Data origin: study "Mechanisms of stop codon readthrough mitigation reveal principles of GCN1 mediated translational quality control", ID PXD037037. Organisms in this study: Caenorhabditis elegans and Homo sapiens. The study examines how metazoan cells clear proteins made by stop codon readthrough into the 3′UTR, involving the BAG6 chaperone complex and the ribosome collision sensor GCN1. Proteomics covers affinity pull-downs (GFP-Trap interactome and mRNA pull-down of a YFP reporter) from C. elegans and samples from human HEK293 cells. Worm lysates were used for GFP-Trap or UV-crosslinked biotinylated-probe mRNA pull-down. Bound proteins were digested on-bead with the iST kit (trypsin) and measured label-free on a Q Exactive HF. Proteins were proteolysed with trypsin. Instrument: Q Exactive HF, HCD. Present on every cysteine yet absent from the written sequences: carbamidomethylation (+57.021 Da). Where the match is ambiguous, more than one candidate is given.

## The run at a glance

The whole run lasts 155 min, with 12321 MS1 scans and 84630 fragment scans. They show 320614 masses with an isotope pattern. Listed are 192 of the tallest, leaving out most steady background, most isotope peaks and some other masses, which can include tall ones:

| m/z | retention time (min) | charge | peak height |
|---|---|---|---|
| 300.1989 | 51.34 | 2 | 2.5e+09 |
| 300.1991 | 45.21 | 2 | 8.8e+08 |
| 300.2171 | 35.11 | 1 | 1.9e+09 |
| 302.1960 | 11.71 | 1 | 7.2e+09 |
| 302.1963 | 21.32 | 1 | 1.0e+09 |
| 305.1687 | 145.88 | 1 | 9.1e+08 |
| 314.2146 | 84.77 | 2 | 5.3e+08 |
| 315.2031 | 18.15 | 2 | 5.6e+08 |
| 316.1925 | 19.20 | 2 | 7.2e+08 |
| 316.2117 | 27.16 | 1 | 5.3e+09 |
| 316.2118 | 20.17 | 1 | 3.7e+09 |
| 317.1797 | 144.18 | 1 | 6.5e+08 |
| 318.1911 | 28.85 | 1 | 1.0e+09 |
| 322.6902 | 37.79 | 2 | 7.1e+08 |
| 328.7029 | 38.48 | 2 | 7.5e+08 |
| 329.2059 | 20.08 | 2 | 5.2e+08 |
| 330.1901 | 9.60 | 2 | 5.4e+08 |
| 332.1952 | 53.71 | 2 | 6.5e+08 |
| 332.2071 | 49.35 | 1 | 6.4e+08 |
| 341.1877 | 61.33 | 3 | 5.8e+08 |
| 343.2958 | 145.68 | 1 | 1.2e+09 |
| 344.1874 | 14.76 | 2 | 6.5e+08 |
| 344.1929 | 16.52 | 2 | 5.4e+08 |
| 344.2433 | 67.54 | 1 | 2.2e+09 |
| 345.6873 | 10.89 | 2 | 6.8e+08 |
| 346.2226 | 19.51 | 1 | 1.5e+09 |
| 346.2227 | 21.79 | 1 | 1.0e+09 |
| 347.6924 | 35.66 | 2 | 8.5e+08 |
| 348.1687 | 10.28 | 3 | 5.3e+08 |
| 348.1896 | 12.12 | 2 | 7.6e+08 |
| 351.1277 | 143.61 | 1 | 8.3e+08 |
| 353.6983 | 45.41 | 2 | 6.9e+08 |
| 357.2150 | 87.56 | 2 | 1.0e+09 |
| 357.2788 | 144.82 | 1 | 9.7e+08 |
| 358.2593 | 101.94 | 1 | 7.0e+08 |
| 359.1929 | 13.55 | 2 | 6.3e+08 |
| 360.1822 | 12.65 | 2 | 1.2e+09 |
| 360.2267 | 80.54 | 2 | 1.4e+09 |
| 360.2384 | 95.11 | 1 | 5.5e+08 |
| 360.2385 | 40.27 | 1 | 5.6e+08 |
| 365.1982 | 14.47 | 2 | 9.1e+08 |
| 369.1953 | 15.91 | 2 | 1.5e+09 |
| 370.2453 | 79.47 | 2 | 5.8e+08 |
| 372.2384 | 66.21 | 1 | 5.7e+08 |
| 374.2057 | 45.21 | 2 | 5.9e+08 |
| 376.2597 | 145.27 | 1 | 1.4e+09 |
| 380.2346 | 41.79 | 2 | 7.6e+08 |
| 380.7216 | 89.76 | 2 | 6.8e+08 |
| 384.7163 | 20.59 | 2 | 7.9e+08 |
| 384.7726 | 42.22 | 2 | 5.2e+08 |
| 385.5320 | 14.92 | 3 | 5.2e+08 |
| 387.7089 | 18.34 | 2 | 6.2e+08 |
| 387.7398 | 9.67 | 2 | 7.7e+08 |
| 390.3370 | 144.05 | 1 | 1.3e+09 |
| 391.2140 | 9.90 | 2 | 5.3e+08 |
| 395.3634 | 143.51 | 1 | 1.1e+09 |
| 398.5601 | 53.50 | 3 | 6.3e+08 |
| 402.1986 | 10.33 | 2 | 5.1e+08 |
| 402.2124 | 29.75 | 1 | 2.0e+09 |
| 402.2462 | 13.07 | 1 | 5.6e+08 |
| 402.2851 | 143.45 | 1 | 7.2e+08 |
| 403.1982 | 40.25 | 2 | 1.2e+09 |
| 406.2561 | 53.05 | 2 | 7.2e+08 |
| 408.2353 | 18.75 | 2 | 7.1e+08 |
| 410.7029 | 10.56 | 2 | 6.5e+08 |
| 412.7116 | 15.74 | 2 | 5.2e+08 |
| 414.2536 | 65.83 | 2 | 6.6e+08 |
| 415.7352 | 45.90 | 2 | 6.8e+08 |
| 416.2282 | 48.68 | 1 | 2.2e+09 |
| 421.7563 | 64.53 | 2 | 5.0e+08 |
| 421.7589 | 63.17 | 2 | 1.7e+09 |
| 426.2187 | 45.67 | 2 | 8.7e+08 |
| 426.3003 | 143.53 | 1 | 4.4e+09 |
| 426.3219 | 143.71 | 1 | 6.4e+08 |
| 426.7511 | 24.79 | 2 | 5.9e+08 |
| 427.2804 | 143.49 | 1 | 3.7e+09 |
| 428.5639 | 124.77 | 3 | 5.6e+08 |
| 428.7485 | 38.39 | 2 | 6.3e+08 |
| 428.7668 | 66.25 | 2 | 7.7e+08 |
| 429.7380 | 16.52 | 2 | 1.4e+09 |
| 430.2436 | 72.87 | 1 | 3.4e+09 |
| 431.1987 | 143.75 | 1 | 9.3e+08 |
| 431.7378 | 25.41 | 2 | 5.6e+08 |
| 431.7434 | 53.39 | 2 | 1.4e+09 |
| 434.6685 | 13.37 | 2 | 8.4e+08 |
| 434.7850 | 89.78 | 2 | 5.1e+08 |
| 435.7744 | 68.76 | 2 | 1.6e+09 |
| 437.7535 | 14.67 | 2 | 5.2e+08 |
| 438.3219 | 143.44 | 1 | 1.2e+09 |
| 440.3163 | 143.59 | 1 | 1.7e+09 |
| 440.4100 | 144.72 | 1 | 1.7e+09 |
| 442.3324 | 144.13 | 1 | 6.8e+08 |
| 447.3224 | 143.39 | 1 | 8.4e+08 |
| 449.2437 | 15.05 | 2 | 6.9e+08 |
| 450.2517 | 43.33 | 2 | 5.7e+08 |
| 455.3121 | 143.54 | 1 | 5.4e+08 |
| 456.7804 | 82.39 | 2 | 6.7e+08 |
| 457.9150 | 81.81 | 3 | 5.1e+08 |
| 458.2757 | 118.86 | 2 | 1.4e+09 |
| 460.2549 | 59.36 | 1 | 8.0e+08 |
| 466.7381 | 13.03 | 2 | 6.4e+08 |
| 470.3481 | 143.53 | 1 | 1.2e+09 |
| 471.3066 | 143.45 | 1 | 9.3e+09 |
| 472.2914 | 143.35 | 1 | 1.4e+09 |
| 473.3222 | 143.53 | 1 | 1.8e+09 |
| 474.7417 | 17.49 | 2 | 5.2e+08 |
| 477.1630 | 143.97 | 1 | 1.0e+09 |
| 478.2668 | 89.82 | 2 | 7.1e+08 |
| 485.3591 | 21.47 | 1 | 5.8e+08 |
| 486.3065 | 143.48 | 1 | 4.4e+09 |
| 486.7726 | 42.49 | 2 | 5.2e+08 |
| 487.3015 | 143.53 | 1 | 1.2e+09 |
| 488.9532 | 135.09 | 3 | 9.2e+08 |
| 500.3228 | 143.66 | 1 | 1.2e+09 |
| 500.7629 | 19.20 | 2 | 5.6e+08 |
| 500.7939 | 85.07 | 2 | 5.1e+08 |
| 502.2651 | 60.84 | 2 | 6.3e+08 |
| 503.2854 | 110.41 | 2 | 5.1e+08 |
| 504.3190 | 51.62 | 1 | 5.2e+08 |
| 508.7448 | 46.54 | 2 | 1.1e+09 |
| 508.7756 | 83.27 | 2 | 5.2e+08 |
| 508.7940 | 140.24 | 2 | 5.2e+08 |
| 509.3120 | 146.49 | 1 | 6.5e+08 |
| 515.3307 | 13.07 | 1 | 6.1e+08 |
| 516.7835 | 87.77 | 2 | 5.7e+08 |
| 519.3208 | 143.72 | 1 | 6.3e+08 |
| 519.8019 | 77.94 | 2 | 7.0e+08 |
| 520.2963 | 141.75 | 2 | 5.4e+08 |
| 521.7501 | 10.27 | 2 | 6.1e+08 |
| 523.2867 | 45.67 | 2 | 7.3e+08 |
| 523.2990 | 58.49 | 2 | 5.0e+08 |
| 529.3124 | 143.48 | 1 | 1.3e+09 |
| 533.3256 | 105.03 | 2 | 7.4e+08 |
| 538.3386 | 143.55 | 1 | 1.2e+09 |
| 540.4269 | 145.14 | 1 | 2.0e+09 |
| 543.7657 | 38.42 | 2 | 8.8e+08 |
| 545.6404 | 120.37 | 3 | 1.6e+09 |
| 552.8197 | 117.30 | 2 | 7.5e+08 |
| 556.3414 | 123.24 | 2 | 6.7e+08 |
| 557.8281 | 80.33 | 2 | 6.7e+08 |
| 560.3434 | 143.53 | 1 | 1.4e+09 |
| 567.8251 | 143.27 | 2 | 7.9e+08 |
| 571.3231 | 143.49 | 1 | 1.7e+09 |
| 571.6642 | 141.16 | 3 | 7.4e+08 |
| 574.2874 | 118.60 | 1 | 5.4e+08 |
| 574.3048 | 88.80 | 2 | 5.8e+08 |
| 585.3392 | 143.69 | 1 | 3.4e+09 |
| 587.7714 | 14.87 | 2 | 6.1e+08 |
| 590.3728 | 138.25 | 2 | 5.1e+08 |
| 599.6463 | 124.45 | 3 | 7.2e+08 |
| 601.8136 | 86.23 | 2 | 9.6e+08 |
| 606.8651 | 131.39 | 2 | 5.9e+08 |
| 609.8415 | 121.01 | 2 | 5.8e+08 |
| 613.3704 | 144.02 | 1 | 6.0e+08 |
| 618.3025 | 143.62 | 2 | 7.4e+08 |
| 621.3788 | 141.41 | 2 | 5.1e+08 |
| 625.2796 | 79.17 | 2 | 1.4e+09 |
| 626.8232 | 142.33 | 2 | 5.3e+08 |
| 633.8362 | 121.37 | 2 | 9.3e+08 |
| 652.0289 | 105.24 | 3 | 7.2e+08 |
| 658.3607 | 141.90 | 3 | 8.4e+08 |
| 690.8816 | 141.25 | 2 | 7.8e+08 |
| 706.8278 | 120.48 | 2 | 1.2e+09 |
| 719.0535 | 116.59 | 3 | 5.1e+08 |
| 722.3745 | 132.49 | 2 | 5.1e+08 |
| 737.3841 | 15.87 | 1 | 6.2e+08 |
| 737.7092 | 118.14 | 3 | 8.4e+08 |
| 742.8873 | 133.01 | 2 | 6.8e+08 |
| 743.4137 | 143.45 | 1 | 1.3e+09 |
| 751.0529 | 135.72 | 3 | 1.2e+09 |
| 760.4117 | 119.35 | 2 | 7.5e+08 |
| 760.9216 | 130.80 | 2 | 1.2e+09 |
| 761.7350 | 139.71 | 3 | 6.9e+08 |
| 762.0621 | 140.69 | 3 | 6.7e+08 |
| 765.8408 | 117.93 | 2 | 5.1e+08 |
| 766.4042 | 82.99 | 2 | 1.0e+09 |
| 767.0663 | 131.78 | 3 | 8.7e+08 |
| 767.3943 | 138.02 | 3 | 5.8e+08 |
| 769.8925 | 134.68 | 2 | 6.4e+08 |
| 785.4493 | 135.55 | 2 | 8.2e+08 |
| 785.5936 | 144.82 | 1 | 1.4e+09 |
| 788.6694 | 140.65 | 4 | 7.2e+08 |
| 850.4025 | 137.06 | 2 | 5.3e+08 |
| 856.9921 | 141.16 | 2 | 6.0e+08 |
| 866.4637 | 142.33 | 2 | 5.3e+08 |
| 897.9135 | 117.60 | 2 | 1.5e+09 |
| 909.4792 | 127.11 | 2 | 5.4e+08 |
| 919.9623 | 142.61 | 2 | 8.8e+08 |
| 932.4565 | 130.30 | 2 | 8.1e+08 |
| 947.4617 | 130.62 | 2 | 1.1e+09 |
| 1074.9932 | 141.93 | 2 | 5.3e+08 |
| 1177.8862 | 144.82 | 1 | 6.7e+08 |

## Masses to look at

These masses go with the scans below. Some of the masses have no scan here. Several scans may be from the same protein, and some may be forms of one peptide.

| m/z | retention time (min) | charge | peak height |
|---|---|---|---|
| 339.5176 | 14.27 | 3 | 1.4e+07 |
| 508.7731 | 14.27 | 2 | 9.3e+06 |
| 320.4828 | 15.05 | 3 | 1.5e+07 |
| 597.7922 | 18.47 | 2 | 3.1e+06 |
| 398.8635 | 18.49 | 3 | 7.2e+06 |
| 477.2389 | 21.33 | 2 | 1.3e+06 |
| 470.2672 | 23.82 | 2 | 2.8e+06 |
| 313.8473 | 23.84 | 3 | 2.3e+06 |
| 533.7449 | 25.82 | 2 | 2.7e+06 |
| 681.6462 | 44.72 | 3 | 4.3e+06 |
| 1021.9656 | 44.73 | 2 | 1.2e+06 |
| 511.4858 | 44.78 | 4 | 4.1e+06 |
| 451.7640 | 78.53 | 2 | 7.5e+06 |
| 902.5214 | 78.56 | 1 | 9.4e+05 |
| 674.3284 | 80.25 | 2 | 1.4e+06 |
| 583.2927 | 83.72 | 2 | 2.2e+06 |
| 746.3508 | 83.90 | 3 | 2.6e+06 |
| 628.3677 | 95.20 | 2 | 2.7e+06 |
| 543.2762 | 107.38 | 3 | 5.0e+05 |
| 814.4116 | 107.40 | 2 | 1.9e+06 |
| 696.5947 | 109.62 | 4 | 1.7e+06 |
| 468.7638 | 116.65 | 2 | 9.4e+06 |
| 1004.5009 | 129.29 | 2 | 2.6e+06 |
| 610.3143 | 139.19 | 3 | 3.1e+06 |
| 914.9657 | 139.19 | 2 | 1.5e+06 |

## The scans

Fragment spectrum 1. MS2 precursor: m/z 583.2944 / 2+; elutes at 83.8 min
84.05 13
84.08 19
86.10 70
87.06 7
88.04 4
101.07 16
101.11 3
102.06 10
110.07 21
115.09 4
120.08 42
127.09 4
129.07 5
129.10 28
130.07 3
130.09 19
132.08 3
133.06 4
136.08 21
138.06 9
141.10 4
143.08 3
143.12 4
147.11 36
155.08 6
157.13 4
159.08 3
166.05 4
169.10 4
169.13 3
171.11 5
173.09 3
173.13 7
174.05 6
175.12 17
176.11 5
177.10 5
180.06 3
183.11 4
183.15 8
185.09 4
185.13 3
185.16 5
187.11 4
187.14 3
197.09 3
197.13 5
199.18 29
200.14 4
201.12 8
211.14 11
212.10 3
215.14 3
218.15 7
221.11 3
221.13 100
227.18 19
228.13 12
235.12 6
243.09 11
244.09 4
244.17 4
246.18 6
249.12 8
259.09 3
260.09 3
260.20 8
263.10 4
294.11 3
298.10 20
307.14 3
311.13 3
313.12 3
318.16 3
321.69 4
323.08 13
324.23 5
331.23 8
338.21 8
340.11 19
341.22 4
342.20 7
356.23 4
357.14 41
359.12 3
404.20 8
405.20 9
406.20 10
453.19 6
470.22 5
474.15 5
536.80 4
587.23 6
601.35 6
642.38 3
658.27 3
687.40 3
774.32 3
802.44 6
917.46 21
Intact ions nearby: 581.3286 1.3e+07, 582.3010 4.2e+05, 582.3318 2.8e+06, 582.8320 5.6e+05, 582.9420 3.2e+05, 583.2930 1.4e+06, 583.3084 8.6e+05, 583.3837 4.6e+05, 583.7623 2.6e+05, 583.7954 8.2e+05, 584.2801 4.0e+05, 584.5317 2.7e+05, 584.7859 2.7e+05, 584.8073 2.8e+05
Sequence: TFDDENLALK
Match confidence: secure, 99%
Protein: Peptidyl-prolyl cis-trans isomerase 8 (cyn-8, P52016)
Fragment annotation:
mz,ion
147.11,y1
260.20,y2
331.23,y3
687.40,y6
802.44,y7
917.46,y8
249.12,b2
129.10,y1-H2O
130.09,y1-NH3
221.13,a2
359.12,DEN internal
474.15,DDEN internal
84.05,immonium E-H2O
84.08,immonium K-NH3
86.10,immonium L/I
87.06,immonium N
88.04,immonium D
101.11,immonium K
102.06,immonium E
120.08,immonium F

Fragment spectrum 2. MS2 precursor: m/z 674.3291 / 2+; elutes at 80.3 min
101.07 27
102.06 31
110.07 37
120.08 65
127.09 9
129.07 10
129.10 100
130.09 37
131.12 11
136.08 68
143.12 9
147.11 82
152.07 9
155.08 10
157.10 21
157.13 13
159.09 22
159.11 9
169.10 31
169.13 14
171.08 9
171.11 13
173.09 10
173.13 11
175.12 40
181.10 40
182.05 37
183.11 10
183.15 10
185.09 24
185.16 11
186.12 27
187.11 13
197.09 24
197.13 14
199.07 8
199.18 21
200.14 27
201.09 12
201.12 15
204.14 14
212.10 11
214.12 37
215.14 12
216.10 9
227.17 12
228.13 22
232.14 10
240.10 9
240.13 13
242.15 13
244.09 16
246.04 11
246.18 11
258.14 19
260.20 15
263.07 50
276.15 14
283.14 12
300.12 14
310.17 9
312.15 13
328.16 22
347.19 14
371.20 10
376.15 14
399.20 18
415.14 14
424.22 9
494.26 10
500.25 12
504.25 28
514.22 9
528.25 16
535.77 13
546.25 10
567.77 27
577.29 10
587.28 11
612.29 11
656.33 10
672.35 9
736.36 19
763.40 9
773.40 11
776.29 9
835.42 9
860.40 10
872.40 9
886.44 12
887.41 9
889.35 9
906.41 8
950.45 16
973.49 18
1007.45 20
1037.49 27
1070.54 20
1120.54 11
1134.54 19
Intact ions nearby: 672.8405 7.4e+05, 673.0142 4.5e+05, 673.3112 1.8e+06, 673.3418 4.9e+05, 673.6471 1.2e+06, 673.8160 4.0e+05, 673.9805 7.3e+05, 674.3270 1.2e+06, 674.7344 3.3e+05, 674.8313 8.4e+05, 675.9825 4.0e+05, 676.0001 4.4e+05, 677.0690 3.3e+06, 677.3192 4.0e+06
Sequence: VNPSDVDM(ox)DLVK
Match confidence: secure, 99%
Protein: Paired amphipathic helix protein sin-3 (sin-3, A5JYW9)
Fragment annotation:
mz,ion
147.11,y1
246.18,y2
736.36,y6
835.42,y7
950.45,y8
1037.49,y9
1134.54,y10
567.77,y10++
214.12,b2
612.29,b6
129.10,y1-H2O
130.09,y1-NH3
672.35,y6-CH4SO
973.49,y9-CH4SO
1070.54,y10-CH4SO
535.77,y10-CH4SO++
197.09,b2-NH3
186.12,a2

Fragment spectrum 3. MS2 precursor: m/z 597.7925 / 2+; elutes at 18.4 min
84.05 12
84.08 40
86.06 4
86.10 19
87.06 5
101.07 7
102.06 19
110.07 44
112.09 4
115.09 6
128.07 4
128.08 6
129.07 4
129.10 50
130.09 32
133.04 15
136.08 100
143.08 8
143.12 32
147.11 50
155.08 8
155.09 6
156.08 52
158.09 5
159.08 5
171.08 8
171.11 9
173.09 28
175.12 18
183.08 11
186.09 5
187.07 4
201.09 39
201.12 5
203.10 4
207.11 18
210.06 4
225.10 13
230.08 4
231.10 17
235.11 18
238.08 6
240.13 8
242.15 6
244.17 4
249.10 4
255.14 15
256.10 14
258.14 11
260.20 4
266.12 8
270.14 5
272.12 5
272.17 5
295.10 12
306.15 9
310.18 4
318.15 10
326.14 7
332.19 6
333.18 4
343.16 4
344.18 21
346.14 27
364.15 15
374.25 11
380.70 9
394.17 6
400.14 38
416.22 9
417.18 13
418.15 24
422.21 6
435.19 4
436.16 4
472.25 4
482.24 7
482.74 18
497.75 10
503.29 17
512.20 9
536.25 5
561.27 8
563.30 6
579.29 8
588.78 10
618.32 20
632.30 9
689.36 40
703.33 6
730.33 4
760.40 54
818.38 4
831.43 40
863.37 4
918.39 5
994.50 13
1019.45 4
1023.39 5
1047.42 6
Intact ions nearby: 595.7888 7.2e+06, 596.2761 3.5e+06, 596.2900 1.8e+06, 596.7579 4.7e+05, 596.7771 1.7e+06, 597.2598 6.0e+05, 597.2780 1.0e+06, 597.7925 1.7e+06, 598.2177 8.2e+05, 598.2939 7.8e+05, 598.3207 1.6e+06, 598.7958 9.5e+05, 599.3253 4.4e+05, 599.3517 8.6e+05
Sequence: EAYAAADEARK
Match confidence: secure, 99%
Protein: Isoform e of Protein pat-12 (pat-12, Q95QA6-5)
Fragment annotation:
mz,ion
147.11,y1
374.25,y3
503.29,y4
618.32,y5
689.36,y6
760.40,y7
380.70,y7++
831.43,y8
416.22,y8++
994.50,y9
497.75,y9++
201.09,b2
364.15,b3
435.19,b4
129.10,y1-H2O
130.09,y1-NH3
183.08,b2-H2O
346.14,b3-H2O
417.18,b4-H2O
102.06,a1
173.09,a2
588.78,p-H2O++
115.09,AA-CO internal
143.08,AA internal
159.08,AD-CO internal
187.07,AD internal
207.11,AY-CO internal
235.11,AY internal
306.15,AYA internal
84.05,immonium E-H2O
84.08,immonium K-NH3
112.09,immonium R-NH3
136.08,immonium Y

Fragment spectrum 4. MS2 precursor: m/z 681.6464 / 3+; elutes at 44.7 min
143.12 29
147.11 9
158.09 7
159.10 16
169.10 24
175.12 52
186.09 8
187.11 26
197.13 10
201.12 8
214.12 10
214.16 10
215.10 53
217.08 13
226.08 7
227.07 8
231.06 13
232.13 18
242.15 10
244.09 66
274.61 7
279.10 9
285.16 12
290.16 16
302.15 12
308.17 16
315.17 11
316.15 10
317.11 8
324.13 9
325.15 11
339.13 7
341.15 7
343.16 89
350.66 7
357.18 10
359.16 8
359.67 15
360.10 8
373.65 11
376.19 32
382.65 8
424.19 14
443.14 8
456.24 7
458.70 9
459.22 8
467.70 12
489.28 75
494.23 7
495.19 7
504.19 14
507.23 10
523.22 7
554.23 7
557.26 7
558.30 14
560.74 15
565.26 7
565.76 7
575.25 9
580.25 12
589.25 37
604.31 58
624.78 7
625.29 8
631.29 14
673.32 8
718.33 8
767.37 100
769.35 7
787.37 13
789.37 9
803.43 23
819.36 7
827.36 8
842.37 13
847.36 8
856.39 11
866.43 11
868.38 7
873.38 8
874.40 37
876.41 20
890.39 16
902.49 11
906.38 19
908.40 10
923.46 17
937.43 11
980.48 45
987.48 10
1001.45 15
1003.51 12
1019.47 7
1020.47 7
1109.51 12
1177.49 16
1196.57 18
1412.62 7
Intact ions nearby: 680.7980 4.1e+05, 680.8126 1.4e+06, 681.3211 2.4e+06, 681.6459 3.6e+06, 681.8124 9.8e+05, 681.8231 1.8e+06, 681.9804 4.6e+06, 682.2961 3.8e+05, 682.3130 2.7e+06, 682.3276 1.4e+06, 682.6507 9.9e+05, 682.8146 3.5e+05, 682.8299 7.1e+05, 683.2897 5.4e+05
Sequence: GIHGEHSESEGGVYDISNR
Match confidence: secure, 99%
Protein: arginine kinase (argk-1, O45518)
Fragment annotation:
mz,ion
175.12,y1
376.19,y3
489.28,y4
604.31,y5
767.37,y6
866.43,y7
923.46,y8
980.48,y9
1109.51,y10
1196.57,y11
1412.62,y13
868.38,y16++
308.17,b3
494.23,b5
631.29,b6
316.15,b6++
718.33,b7
359.67,b7++
847.36,b8
424.19,b8++
467.70,b9++
560.74,b11++
1177.49,b12
589.25,b12++
158.09,y1-NH3
359.16,y3-NH3
290.16,b3-H2O
350.66,b7-H2O++
458.70,b9-H2O++
523.22,b10-H2O++
580.25,b12-H2O++
143.12,a2
201.12,IS internal
214.12,GGV internal
217.08,SE internal
226.08,EGG-H2O internal
244.09,EGG internal
279.10,YD internal
315.17,ISN internal
324.13,HGE internal
343.16,EGGV internal

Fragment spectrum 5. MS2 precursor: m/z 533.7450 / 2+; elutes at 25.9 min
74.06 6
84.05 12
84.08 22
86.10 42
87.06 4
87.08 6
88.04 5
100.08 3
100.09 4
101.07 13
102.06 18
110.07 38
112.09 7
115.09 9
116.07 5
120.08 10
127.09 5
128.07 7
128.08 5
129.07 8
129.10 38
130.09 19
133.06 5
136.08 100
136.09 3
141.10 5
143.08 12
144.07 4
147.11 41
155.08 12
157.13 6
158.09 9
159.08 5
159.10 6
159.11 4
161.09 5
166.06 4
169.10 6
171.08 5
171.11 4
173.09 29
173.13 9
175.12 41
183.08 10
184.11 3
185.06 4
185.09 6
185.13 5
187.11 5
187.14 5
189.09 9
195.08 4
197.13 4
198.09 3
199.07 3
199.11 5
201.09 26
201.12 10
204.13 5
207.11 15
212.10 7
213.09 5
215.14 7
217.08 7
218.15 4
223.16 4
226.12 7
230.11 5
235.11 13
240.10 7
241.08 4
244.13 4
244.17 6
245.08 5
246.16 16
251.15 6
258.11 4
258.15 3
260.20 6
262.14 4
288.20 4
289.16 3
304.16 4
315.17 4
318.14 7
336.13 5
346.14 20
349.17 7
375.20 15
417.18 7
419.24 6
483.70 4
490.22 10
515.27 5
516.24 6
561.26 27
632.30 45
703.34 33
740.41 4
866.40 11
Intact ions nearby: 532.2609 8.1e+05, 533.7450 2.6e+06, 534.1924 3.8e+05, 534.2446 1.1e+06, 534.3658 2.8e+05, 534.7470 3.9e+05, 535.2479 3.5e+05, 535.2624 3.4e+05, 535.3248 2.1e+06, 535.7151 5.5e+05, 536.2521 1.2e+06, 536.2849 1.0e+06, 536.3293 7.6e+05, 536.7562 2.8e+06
Against scan 3, this peptide measures about 128.10 Da lighter. Shared peaks include that scan's b2. Shifted by that mass: that scan's y3 to 246.16 (y2 here), y4 to 375.20 (y3 here), y5 to 490.22 (y4 here), y6 to 561.26 (y5 here), y7 to 632.30 (y6 here).
Sequence: EAYAAADEAR
Match confidence: secure, 99%
Protein: Isoform e of Protein pat-12 (pat-12, Q95QA6-5)
Fragment annotation:
mz,ion
175.12,y1
246.16,y2
375.20,y3
490.22,y4
561.26,y5
632.30,y6
703.34,y7
866.40,y8
201.09,b2
158.09,y1-NH3
183.08,b2-H2O
346.14,b3-H2O
417.18,b4-H2O
102.06,a1
173.09,a2
258.11,AAD internal
84.05,immonium E-H2O
88.04,immonium D
112.09,immonium R-NH3
136.08,immonium Y

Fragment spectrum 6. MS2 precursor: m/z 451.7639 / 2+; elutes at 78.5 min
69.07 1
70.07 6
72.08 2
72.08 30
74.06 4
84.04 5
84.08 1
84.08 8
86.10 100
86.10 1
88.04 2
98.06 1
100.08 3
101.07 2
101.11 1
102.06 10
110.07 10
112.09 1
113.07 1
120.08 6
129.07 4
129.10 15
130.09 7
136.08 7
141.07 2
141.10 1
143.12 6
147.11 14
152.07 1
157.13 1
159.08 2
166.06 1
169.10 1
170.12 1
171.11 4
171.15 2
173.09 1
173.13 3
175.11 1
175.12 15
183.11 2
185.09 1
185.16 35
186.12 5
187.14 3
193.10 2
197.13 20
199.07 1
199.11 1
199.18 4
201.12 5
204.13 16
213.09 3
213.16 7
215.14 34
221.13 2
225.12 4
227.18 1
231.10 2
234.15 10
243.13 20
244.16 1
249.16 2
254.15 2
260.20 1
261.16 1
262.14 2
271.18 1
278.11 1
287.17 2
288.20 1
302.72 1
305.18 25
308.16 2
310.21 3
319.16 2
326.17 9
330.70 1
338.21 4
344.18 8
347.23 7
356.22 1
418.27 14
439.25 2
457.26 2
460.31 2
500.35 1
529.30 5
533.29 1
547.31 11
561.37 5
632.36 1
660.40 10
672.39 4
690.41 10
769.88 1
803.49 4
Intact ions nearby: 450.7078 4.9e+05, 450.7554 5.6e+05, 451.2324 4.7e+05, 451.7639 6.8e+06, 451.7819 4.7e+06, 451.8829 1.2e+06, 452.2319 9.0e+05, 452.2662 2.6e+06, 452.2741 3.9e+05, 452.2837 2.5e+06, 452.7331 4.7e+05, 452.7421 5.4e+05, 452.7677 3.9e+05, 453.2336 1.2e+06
Sequence: ELLEITGK
Match confidence: secure, 99%
Protein: Phosphate transporter (pitr-1, Q18697)
Fragment annotation:
mz,ion
147.11,y1
204.13,y2
305.18,y3
418.27,y4
547.31,y5
660.40,y6
330.70,y6++
243.13,b2
356.22,b3
129.10,y1-H2O
130.09,y1-NH3
186.12,y2-H2O
287.17,y3-H2O
201.12,y4-NH3++
529.30,y5-H2O
225.12,b2-H2O
338.21,b3-H2O
102.06,a1
215.14,a2
141.07,TG-H2O internal
159.08,TG internal
199.18,LL-CO internal
227.18,LL internal
326.17,EIT-H2O internal
344.18,EIT internal
457.26,LEIT internal
74.06,immonium T
84.04,immonium E-H2O
84.08,immonium K-NH3
86.10,immonium L/I
101.11,immonium K
Likely interfering peptide: VIETLLSK, charge 2, m/z 451.78; its peaks: b2 213.16, y2 234.15, y3 347.23, y4 460.31, y6 690.41, y7 803.49

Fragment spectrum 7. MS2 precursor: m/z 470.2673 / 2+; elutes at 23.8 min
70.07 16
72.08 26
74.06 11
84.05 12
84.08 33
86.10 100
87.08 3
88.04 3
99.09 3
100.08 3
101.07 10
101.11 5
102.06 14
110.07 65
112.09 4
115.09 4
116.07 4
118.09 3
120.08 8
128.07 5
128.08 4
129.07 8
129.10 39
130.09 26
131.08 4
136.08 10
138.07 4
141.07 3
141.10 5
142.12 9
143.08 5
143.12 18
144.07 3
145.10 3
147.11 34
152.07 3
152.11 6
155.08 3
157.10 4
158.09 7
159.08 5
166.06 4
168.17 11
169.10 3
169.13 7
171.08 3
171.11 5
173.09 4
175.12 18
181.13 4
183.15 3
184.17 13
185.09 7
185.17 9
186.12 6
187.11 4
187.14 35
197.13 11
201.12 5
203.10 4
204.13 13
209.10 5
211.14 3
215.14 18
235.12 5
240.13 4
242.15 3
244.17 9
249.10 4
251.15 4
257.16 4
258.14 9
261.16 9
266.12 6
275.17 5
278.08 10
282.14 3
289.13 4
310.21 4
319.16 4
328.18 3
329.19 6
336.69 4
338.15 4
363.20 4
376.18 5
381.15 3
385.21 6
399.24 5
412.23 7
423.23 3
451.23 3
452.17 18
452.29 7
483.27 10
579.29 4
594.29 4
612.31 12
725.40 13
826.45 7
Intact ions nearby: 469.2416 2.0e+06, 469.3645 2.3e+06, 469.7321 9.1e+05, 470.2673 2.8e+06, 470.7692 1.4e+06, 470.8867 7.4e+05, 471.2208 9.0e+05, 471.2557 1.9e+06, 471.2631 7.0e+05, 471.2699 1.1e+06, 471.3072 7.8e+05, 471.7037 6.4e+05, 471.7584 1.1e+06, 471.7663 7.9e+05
Sequence: LTLEAHQK
Match confidence: secure, 99%
Protein: Peptidyl-prolyl cis-trans isomerase 8 (cyn-8, P52016)
Fragment annotation:
mz,ion
147.11,y1
275.17,y2
412.23,y3
483.27,y4
612.31,y5
725.40,y6
363.20,y6++
826.45,y7
215.14,b2
129.10,y1-H2O
130.09,y1-NH3
257.16,y2-H2O
258.14,y2-NH3
594.29,y5-H2O
197.13,b2-H2O
310.21,b3-H2O
187.14,a2
338.15,EAH internal
451.23,LEAH internal
74.06,immonium T
84.05,immonium E-H2O
84.08,immonium K-NH3
86.10,immonium L/I
101.07,immonium Q
101.11,immonium K
102.06,immonium E
110.07,immonium H

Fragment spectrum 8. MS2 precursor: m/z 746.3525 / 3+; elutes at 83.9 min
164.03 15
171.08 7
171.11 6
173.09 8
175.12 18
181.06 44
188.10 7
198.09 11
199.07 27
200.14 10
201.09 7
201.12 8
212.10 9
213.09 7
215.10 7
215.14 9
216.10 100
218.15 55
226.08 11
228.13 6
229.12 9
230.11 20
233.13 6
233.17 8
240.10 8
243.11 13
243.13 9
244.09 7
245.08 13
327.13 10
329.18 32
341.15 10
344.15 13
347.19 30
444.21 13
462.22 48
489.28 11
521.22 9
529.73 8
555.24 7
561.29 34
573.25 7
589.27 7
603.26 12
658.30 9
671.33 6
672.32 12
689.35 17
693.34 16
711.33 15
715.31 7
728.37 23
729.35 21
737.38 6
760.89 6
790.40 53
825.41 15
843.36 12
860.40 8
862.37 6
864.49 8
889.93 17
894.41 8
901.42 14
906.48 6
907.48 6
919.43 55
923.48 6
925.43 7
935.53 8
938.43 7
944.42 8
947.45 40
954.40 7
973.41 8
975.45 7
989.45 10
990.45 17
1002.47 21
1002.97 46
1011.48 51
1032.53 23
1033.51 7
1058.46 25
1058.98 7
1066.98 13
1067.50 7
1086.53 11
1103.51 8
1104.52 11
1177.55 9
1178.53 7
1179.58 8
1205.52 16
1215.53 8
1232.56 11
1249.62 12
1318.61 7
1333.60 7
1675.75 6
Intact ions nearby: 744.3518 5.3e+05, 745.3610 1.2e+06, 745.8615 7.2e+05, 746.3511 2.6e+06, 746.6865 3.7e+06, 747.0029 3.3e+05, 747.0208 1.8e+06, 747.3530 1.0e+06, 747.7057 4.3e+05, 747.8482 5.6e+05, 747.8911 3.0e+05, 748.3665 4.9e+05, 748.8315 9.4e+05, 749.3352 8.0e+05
Sequence: SQQDEERANFLETQVDEAK
Match confidence: secure, 99%
Protein: Tropomyosin isoforms c/e (lev-11, Q27249)
Fragment annotation:
mz,ion
218.15,y2
347.19,y3
462.22,y4
561.29,y5
689.35,y6
790.40,y7
919.43,y8
1032.53,y9
1179.58,y10
760.89,y13++
825.41,y14++
889.93,y15++
947.45,y16++
1011.48,y17++
216.10,b2
344.15,b3
944.42,b8
1058.46,b9
529.73,b9++
1205.52,b10
603.26,b10++
1318.61,b11
200.14,y2-H2O
201.12,y2-NH3
329.18,y3-H2O
444.21,y4-H2O
671.33,y6-H2O
672.32,y6-NH3
901.42,y8-H2O
938.43,y16-H2O++
1002.47,y17-H2O++
1002.97,y17-NH3++
1066.98,y18-NH3++
198.09,b2-H2O
199.07,b2-NH3
327.13,b3-NH3
521.22,b9-NH3++
188.10,a2
173.09,EA-CO internal
201.09,EA internal
212.10,TQ-H2O internal
215.10,VD internal
215.14,LE-CO internal
228.13,QV internal
230.11,TQ internal
243.13,LE internal
244.09,QD internal
245.08,DE internal

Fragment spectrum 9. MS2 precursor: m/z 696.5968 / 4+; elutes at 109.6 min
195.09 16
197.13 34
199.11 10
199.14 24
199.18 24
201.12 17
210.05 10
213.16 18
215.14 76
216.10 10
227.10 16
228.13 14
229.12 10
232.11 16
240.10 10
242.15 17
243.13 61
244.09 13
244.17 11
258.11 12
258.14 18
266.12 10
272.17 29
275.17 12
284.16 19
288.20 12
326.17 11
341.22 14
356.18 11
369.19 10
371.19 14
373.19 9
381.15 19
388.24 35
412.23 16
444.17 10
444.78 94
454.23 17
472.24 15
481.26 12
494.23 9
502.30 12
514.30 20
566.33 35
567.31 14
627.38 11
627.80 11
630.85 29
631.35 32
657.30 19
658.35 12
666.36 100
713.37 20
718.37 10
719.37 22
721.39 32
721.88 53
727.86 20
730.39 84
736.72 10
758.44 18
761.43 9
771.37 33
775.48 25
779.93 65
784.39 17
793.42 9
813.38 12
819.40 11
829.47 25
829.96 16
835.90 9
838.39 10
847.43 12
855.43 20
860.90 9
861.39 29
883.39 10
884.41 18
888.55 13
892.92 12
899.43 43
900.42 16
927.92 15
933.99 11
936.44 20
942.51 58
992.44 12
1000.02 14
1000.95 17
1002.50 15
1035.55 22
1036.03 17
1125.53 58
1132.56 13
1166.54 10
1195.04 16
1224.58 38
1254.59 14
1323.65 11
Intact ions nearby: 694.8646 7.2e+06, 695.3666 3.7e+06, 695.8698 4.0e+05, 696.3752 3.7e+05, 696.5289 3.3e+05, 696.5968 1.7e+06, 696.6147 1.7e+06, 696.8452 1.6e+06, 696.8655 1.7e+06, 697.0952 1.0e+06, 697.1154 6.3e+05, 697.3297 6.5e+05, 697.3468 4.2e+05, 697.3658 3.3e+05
Sequence: VVPVSTSLESNESSIDHFSENLHQK
Match confidence: probable, 90%
Protein: Paired amphipathic helix protein sin-3 (sin-3, A5JYW9)
Fragment annotation:
mz,ion
275.17,y2
412.23,y3
855.43,y7
1002.50,y8
1254.59,y10
627.80,y10++
727.86,y12++
771.37,y13++
835.90,y14++
892.92,y15++
936.44,y16++
1000.95,y17++
1195.04,y21++
199.14,b2
258.14,y2-NH3
884.41,y15-NH3++
927.92,y16-NH3++
992.44,y17-NH3++

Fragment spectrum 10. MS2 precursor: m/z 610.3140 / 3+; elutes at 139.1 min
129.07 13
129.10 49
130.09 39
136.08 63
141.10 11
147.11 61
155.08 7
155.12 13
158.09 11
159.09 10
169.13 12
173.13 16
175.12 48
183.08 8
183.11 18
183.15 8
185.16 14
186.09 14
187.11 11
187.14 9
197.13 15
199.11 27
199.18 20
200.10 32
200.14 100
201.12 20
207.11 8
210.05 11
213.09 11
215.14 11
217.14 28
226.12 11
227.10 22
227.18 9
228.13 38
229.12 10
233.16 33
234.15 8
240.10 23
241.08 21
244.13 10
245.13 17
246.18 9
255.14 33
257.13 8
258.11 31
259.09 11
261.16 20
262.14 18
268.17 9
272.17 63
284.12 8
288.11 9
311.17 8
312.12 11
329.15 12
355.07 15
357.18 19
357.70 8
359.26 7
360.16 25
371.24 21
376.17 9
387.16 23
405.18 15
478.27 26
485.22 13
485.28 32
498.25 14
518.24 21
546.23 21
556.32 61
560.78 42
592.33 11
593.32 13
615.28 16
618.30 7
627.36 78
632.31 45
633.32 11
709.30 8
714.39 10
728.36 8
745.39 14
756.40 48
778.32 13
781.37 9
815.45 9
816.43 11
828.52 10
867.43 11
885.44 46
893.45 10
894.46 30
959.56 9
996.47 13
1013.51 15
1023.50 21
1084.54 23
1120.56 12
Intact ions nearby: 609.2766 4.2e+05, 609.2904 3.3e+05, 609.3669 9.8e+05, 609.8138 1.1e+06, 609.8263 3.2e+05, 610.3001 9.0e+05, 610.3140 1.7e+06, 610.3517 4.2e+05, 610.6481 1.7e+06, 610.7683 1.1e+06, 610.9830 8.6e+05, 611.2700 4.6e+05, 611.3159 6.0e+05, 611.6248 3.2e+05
Sequence: NIEQFIAQEEAANVPR
Match confidence: secure, 99%
Protein: Paired amphipathic helix protein sin-3 (sin-3, A5JYW9)
Fragment annotation:
mz,ion
175.12,y1
272.17,y2
371.24,y3
485.28,y4
556.32,y5
627.36,y6
756.40,y7
885.44,y8
1013.51,y9
1084.54,y10
228.13,b2
357.18,b3
632.31,b5
745.39,b6
816.43,b7
158.09,y1-NH3
255.14,y2-NH3
867.43,y8-H2O
996.47,y9-NH3
498.25,y9-H2O++
615.28,b5-NH3
728.36,b6-NH3
200.14,a2
257.13,AAN internal
311.17,NVP internal
329.15,AQE internal
387.16,EQF-H2O internal
405.18,EQF internal

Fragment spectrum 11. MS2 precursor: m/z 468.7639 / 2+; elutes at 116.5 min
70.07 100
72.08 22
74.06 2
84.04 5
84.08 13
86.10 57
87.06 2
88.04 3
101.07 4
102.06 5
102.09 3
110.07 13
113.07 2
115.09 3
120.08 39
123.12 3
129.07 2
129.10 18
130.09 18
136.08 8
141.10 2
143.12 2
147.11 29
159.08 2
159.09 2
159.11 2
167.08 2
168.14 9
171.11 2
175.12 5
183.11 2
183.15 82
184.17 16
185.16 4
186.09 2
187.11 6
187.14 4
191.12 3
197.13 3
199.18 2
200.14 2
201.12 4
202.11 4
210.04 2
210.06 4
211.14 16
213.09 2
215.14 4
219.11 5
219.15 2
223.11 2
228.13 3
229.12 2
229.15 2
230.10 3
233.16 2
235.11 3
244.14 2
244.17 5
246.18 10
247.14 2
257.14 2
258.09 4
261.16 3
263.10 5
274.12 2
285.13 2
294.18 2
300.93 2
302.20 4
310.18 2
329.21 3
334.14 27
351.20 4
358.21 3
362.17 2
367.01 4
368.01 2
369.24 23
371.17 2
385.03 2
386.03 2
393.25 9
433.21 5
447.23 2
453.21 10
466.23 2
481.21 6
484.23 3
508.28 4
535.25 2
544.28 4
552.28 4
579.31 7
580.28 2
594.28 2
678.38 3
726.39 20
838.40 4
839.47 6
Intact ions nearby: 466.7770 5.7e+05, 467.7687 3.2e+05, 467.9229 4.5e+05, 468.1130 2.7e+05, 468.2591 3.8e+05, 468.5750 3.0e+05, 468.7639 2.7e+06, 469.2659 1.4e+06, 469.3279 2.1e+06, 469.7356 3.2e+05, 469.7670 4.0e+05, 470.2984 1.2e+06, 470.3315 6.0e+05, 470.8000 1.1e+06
Sequence: PIFADFVK
Match confidence: secure, 99%
Protein: Aldehyde dehydrogenase domain-containing protein (alh-10, Q18822)
Fragment annotation:
mz,ion
147.11,y1
246.18,y2
393.25,y3
508.28,y4
579.31,y5
726.39,y6
839.47,y7
211.14,b2
358.21,b3
544.28,b5
129.10,y1-H2O
130.09,y1-NH3
229.15,y2-NH3
183.15,a2
191.12,FA-CO internal
219.11,FA internal
219.15,FV-CO internal
233.16,IF-CO internal
235.11,DF-CO internal
247.14,FV internal
261.16,IF internal
263.10,DF internal
334.14,FAD internal
362.17,DFV internal
433.21,ADFV internal
481.21,FADF internal
70.07,immonium P
72.08,immonium V
84.08,immonium K-NH3
86.10,immonium L/I
88.04,immonium D
120.08,immonium F

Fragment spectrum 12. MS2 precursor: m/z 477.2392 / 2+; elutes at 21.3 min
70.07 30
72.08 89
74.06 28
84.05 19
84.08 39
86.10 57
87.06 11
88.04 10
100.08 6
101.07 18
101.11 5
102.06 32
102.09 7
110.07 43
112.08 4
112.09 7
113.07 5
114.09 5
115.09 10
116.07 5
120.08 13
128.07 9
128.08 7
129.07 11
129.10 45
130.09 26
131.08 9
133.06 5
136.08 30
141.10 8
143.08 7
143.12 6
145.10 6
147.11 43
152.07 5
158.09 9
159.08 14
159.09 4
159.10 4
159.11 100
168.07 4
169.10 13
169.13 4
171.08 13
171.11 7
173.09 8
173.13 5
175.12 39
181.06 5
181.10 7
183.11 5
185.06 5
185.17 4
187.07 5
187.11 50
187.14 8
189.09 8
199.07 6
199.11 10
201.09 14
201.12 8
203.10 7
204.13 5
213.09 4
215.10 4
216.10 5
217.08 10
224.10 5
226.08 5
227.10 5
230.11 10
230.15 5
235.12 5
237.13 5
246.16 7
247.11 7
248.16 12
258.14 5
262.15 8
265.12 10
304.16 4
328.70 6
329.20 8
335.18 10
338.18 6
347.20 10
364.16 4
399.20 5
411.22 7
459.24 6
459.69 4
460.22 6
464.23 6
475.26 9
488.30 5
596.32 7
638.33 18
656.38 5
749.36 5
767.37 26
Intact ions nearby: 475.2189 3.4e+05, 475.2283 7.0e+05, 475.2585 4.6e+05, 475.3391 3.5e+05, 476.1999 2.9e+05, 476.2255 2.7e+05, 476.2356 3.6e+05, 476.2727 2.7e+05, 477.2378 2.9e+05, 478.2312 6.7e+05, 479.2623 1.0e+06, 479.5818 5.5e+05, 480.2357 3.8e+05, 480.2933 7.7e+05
Sequence: SVEYQTAR
Match confidence: secure, 99%
Protein: Protein transport protein sec16 (sec-16a.2, H2KZQ8)
Fragment annotation:
mz,ion
175.12,y1
246.16,y2
347.20,y3
475.26,y4
638.33,y5
767.37,y6
187.11,b2
158.09,y1-NH3
749.36,y6-H2O
169.10,b2-H2O
159.11,a2
72.08,immonium V
74.06,immonium T
84.05,immonium E-H2O
101.07,immonium Q
102.06,immonium E
112.09,immonium R-NH3
136.08,immonium Y

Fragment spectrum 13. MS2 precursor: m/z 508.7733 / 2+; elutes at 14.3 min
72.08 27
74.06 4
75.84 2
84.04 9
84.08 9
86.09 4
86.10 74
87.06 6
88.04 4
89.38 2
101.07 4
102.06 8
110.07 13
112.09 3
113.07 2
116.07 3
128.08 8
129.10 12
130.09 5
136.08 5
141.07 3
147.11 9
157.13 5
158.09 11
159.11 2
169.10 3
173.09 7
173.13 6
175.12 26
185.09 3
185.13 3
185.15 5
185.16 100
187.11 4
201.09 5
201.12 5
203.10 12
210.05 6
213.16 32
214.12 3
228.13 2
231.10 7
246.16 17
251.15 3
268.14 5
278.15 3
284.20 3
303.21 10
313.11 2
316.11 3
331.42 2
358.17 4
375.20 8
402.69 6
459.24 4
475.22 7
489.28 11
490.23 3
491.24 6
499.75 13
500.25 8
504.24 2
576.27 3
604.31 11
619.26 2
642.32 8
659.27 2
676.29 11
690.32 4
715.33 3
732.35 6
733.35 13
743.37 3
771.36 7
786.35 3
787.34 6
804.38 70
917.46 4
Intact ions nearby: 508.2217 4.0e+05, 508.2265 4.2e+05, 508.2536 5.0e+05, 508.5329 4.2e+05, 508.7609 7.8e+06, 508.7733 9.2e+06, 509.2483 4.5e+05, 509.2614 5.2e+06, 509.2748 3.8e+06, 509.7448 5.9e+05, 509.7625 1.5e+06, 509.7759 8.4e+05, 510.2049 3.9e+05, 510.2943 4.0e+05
Sequence: VIAEDADRK
Match confidence: secure, 99%
Protein: Tropomyosin isoforms c/e (lev-11, Q27249)
Fragment annotation:
mz,ion
147.11,y1
303.21,y2
489.28,y4
604.31,y5
733.35,y6
804.38,y7
402.69,y7++
917.46,y8
459.24,y8++
213.16,b2
284.20,b3
129.10,y1-H2O
130.09,y1-NH3
358.17,y6-H2O++
185.16,a2
157.13,IA-CO internal
173.09,AE-CO internal
185.13,IA internal
201.09,AE internal
316.11,AED internal
72.08,immonium V
84.04,immonium E-H2O
84.08,immonium K-NH3
86.10,immonium L/I
88.04,immonium D
102.06,immonium E
112.09,immonium R-NH3

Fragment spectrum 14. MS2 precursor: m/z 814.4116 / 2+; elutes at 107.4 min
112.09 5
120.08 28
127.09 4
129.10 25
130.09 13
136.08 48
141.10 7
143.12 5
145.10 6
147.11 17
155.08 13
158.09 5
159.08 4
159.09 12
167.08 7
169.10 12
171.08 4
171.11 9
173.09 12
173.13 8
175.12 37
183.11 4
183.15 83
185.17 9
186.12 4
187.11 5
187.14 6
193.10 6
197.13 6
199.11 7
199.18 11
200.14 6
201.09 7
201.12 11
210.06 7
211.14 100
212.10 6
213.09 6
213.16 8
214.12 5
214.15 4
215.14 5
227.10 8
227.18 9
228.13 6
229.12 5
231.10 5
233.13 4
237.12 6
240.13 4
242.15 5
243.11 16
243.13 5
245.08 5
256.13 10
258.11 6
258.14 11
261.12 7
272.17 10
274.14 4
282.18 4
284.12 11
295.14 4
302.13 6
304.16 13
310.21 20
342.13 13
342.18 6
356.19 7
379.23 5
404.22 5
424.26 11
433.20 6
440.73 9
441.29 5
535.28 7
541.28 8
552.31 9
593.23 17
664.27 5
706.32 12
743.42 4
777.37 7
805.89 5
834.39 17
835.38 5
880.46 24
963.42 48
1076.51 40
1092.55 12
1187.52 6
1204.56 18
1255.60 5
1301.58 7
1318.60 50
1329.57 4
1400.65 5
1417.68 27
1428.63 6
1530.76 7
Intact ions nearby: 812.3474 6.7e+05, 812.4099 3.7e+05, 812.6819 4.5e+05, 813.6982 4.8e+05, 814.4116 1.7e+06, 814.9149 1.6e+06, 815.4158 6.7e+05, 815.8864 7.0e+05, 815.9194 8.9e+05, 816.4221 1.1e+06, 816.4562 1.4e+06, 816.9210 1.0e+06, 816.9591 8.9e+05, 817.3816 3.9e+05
Sequence: PLVNQIEQICEER
Match confidence: secure, 99%
Protein: Paired amphipathic helix protein sin-3 (sin-3, A5JYW9)
Fragment annotation:
mz,ion
175.12,y1
304.16,y2
593.23,y4
706.32,y5
963.42,y7
1076.51,y8
1204.56,y9
1318.60,y10
1417.68,y11
1530.76,y12
211.14,b2
310.21,b3
424.26,b4
552.31,b5
158.09,y1-NH3
1187.52,y9-NH3
1301.58,y10-NH3
1400.65,y11-NH3
535.28,b5-NH3
183.15,a2
805.89,p-NH3++
185.17,LV-CO internal
186.12,VN-CO internal
213.16,LV internal
214.12,VN internal
214.15,QI-CO internal
215.14,IE-CO internal
242.15,QI internal
243.11,NQ internal
243.13,IE internal
258.11,EQ internal
342.18,VNQ internal
356.19,NQI internal
112.09,immonium R-NH3

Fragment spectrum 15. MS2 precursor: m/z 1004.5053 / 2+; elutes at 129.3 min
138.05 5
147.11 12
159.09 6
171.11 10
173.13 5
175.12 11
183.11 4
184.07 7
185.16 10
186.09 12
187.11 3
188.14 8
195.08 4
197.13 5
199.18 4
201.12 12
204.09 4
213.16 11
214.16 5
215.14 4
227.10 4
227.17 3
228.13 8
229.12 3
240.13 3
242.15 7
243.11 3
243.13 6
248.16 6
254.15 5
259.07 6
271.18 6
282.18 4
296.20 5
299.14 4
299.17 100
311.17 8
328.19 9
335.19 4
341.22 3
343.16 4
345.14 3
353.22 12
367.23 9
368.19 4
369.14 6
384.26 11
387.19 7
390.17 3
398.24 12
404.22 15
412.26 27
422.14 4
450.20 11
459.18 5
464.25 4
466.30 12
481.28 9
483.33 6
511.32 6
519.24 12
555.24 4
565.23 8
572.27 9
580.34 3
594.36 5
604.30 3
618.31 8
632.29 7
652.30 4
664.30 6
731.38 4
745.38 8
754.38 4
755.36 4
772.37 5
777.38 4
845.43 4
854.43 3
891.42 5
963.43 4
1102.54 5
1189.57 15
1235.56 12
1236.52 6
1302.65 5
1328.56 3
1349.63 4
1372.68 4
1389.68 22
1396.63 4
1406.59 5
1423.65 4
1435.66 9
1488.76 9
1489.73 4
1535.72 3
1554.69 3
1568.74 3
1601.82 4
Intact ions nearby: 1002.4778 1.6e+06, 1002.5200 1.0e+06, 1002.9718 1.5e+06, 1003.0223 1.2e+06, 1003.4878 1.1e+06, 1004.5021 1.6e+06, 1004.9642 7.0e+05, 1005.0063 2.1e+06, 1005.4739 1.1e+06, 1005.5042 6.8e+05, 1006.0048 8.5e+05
Sequence: unknown

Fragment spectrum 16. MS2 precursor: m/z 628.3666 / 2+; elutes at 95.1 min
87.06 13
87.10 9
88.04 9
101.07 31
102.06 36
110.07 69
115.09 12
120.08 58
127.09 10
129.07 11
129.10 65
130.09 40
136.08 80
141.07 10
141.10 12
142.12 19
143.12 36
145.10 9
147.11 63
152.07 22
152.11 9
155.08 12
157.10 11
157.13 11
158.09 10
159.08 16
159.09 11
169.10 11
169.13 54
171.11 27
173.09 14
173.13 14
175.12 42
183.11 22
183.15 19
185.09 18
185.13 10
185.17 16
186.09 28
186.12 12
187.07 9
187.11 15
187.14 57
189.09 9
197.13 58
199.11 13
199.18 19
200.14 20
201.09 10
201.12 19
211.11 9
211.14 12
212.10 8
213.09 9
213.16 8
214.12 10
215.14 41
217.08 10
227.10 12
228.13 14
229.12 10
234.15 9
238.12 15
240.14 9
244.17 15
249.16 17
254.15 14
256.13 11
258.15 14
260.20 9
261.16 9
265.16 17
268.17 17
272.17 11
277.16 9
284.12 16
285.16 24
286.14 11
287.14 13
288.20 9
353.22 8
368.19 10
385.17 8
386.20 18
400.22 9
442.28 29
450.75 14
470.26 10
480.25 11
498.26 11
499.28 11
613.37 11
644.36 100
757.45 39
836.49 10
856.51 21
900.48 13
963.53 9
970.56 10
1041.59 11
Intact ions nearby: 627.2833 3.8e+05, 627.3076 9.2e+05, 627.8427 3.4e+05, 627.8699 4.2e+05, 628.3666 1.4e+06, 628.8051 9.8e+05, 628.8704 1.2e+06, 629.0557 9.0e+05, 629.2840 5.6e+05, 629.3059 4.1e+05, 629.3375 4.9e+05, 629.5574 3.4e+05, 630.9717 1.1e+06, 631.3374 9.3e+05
Sequence: LTANVIPGETLK
Match confidence: secure, 99%
Protein: Regulator of Cold-induced Diapause (rcd-1, Q965K6)
Fragment annotation:
mz,ion
147.11,y1
260.20,y2
644.36,y6
757.45,y7
856.51,y8
970.56,y9
1041.59,y10
215.14,b2
400.22,b4
499.28,b5
129.10,y1-H2O
130.09,y1-NH3
197.13,b2-H2O
268.17,b3-H2O
187.14,a2
284.12,PGE internal
285.16,ANV internal
287.14,TAN internal
385.17,PGET internal
386.20,TANV internal
498.26,PGETL internal
87.06,immonium N
102.06,immonium E

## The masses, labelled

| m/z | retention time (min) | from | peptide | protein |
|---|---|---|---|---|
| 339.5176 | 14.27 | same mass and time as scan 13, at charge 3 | VIAEDADRK | lev-11 |
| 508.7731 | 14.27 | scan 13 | VIAEDADRK | lev-11 |
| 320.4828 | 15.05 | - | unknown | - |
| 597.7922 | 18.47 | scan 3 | EAYAAADEARK | pat-12 |
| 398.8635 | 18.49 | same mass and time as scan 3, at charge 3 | EAYAAADEARK | pat-12 |
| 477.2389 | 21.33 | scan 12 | SVEYQTAR | sec-16a.2 |
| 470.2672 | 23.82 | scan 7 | LTLEAHQK | cyn-8 |
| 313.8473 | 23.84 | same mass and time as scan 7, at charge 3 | LTLEAHQK | cyn-8 |
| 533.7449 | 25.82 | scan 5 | EAYAAADEAR | pat-12 |
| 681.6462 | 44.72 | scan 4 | GIHGEHSESEGGVYDISNR | argk-1 |
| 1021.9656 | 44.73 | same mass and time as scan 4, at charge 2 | GIHGEHSESEGGVYDISNR | argk-1 |
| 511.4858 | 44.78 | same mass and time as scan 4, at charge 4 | GIHGEHSESEGGVYDISNR | argk-1 |
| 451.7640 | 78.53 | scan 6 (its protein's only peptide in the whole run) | ELLEITGK | pitr-1 (rests on one peptide) |
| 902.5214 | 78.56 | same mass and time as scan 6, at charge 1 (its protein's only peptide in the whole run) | ELLEITGK | pitr-1 (rests on one peptide) |
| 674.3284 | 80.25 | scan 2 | VNPSDVDM(ox)DLVK | sin-3 |
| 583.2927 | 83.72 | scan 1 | TFDDENLALK | cyn-8 |
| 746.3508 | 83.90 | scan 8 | SQQDEERANFLETQVDEAK | lev-11 |
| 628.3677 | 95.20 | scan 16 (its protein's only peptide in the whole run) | LTANVIPGETLK | rcd-1 (rests on one peptide) |
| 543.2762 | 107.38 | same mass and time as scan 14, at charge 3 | PLVNQIEQICEER | sin-3 |
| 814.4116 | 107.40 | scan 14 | PLVNQIEQICEER | sin-3 |
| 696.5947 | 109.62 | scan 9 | VVPVSTSLESNESSIDHFSENLHQK | sin-3 |
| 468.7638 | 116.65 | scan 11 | PIFADFVK | alh-10 |
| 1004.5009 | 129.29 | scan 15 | unknown | - |
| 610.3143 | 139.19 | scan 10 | NIEQFIAQEEAANVPR | sin-3 |
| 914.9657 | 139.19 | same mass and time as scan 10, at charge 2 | NIEQFIAQEEAANVPR | sin-3 |

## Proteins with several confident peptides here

- Scans 1 and 7: 2 peptides of Peptidyl-prolyl cis-trans isomerase 8 (cyn-8, P52016). These scans cover residues 93-102 and 331-338 of its 447 residues.
- Scans 2, 9, 10 and 14: 4 peptides of Paired amphipathic helix protein sin-3 (sin-3, A5JYW9). These scans cover residues 158-173, 642-653, 998-1010 and 1116-1140 of its 1507 residues.
- Scans 3 and 5: 2 peptides of Isoform e of Protein pat-12 (pat-12, Q95QA6-5). These scans cover residues 212-222 of its 476 residues.
- Scans 8 and 13: 2 peptides of Tropomyosin isoforms c/e (lev-11, Q27249). These scans cover residues 106-133 of its 256 residues.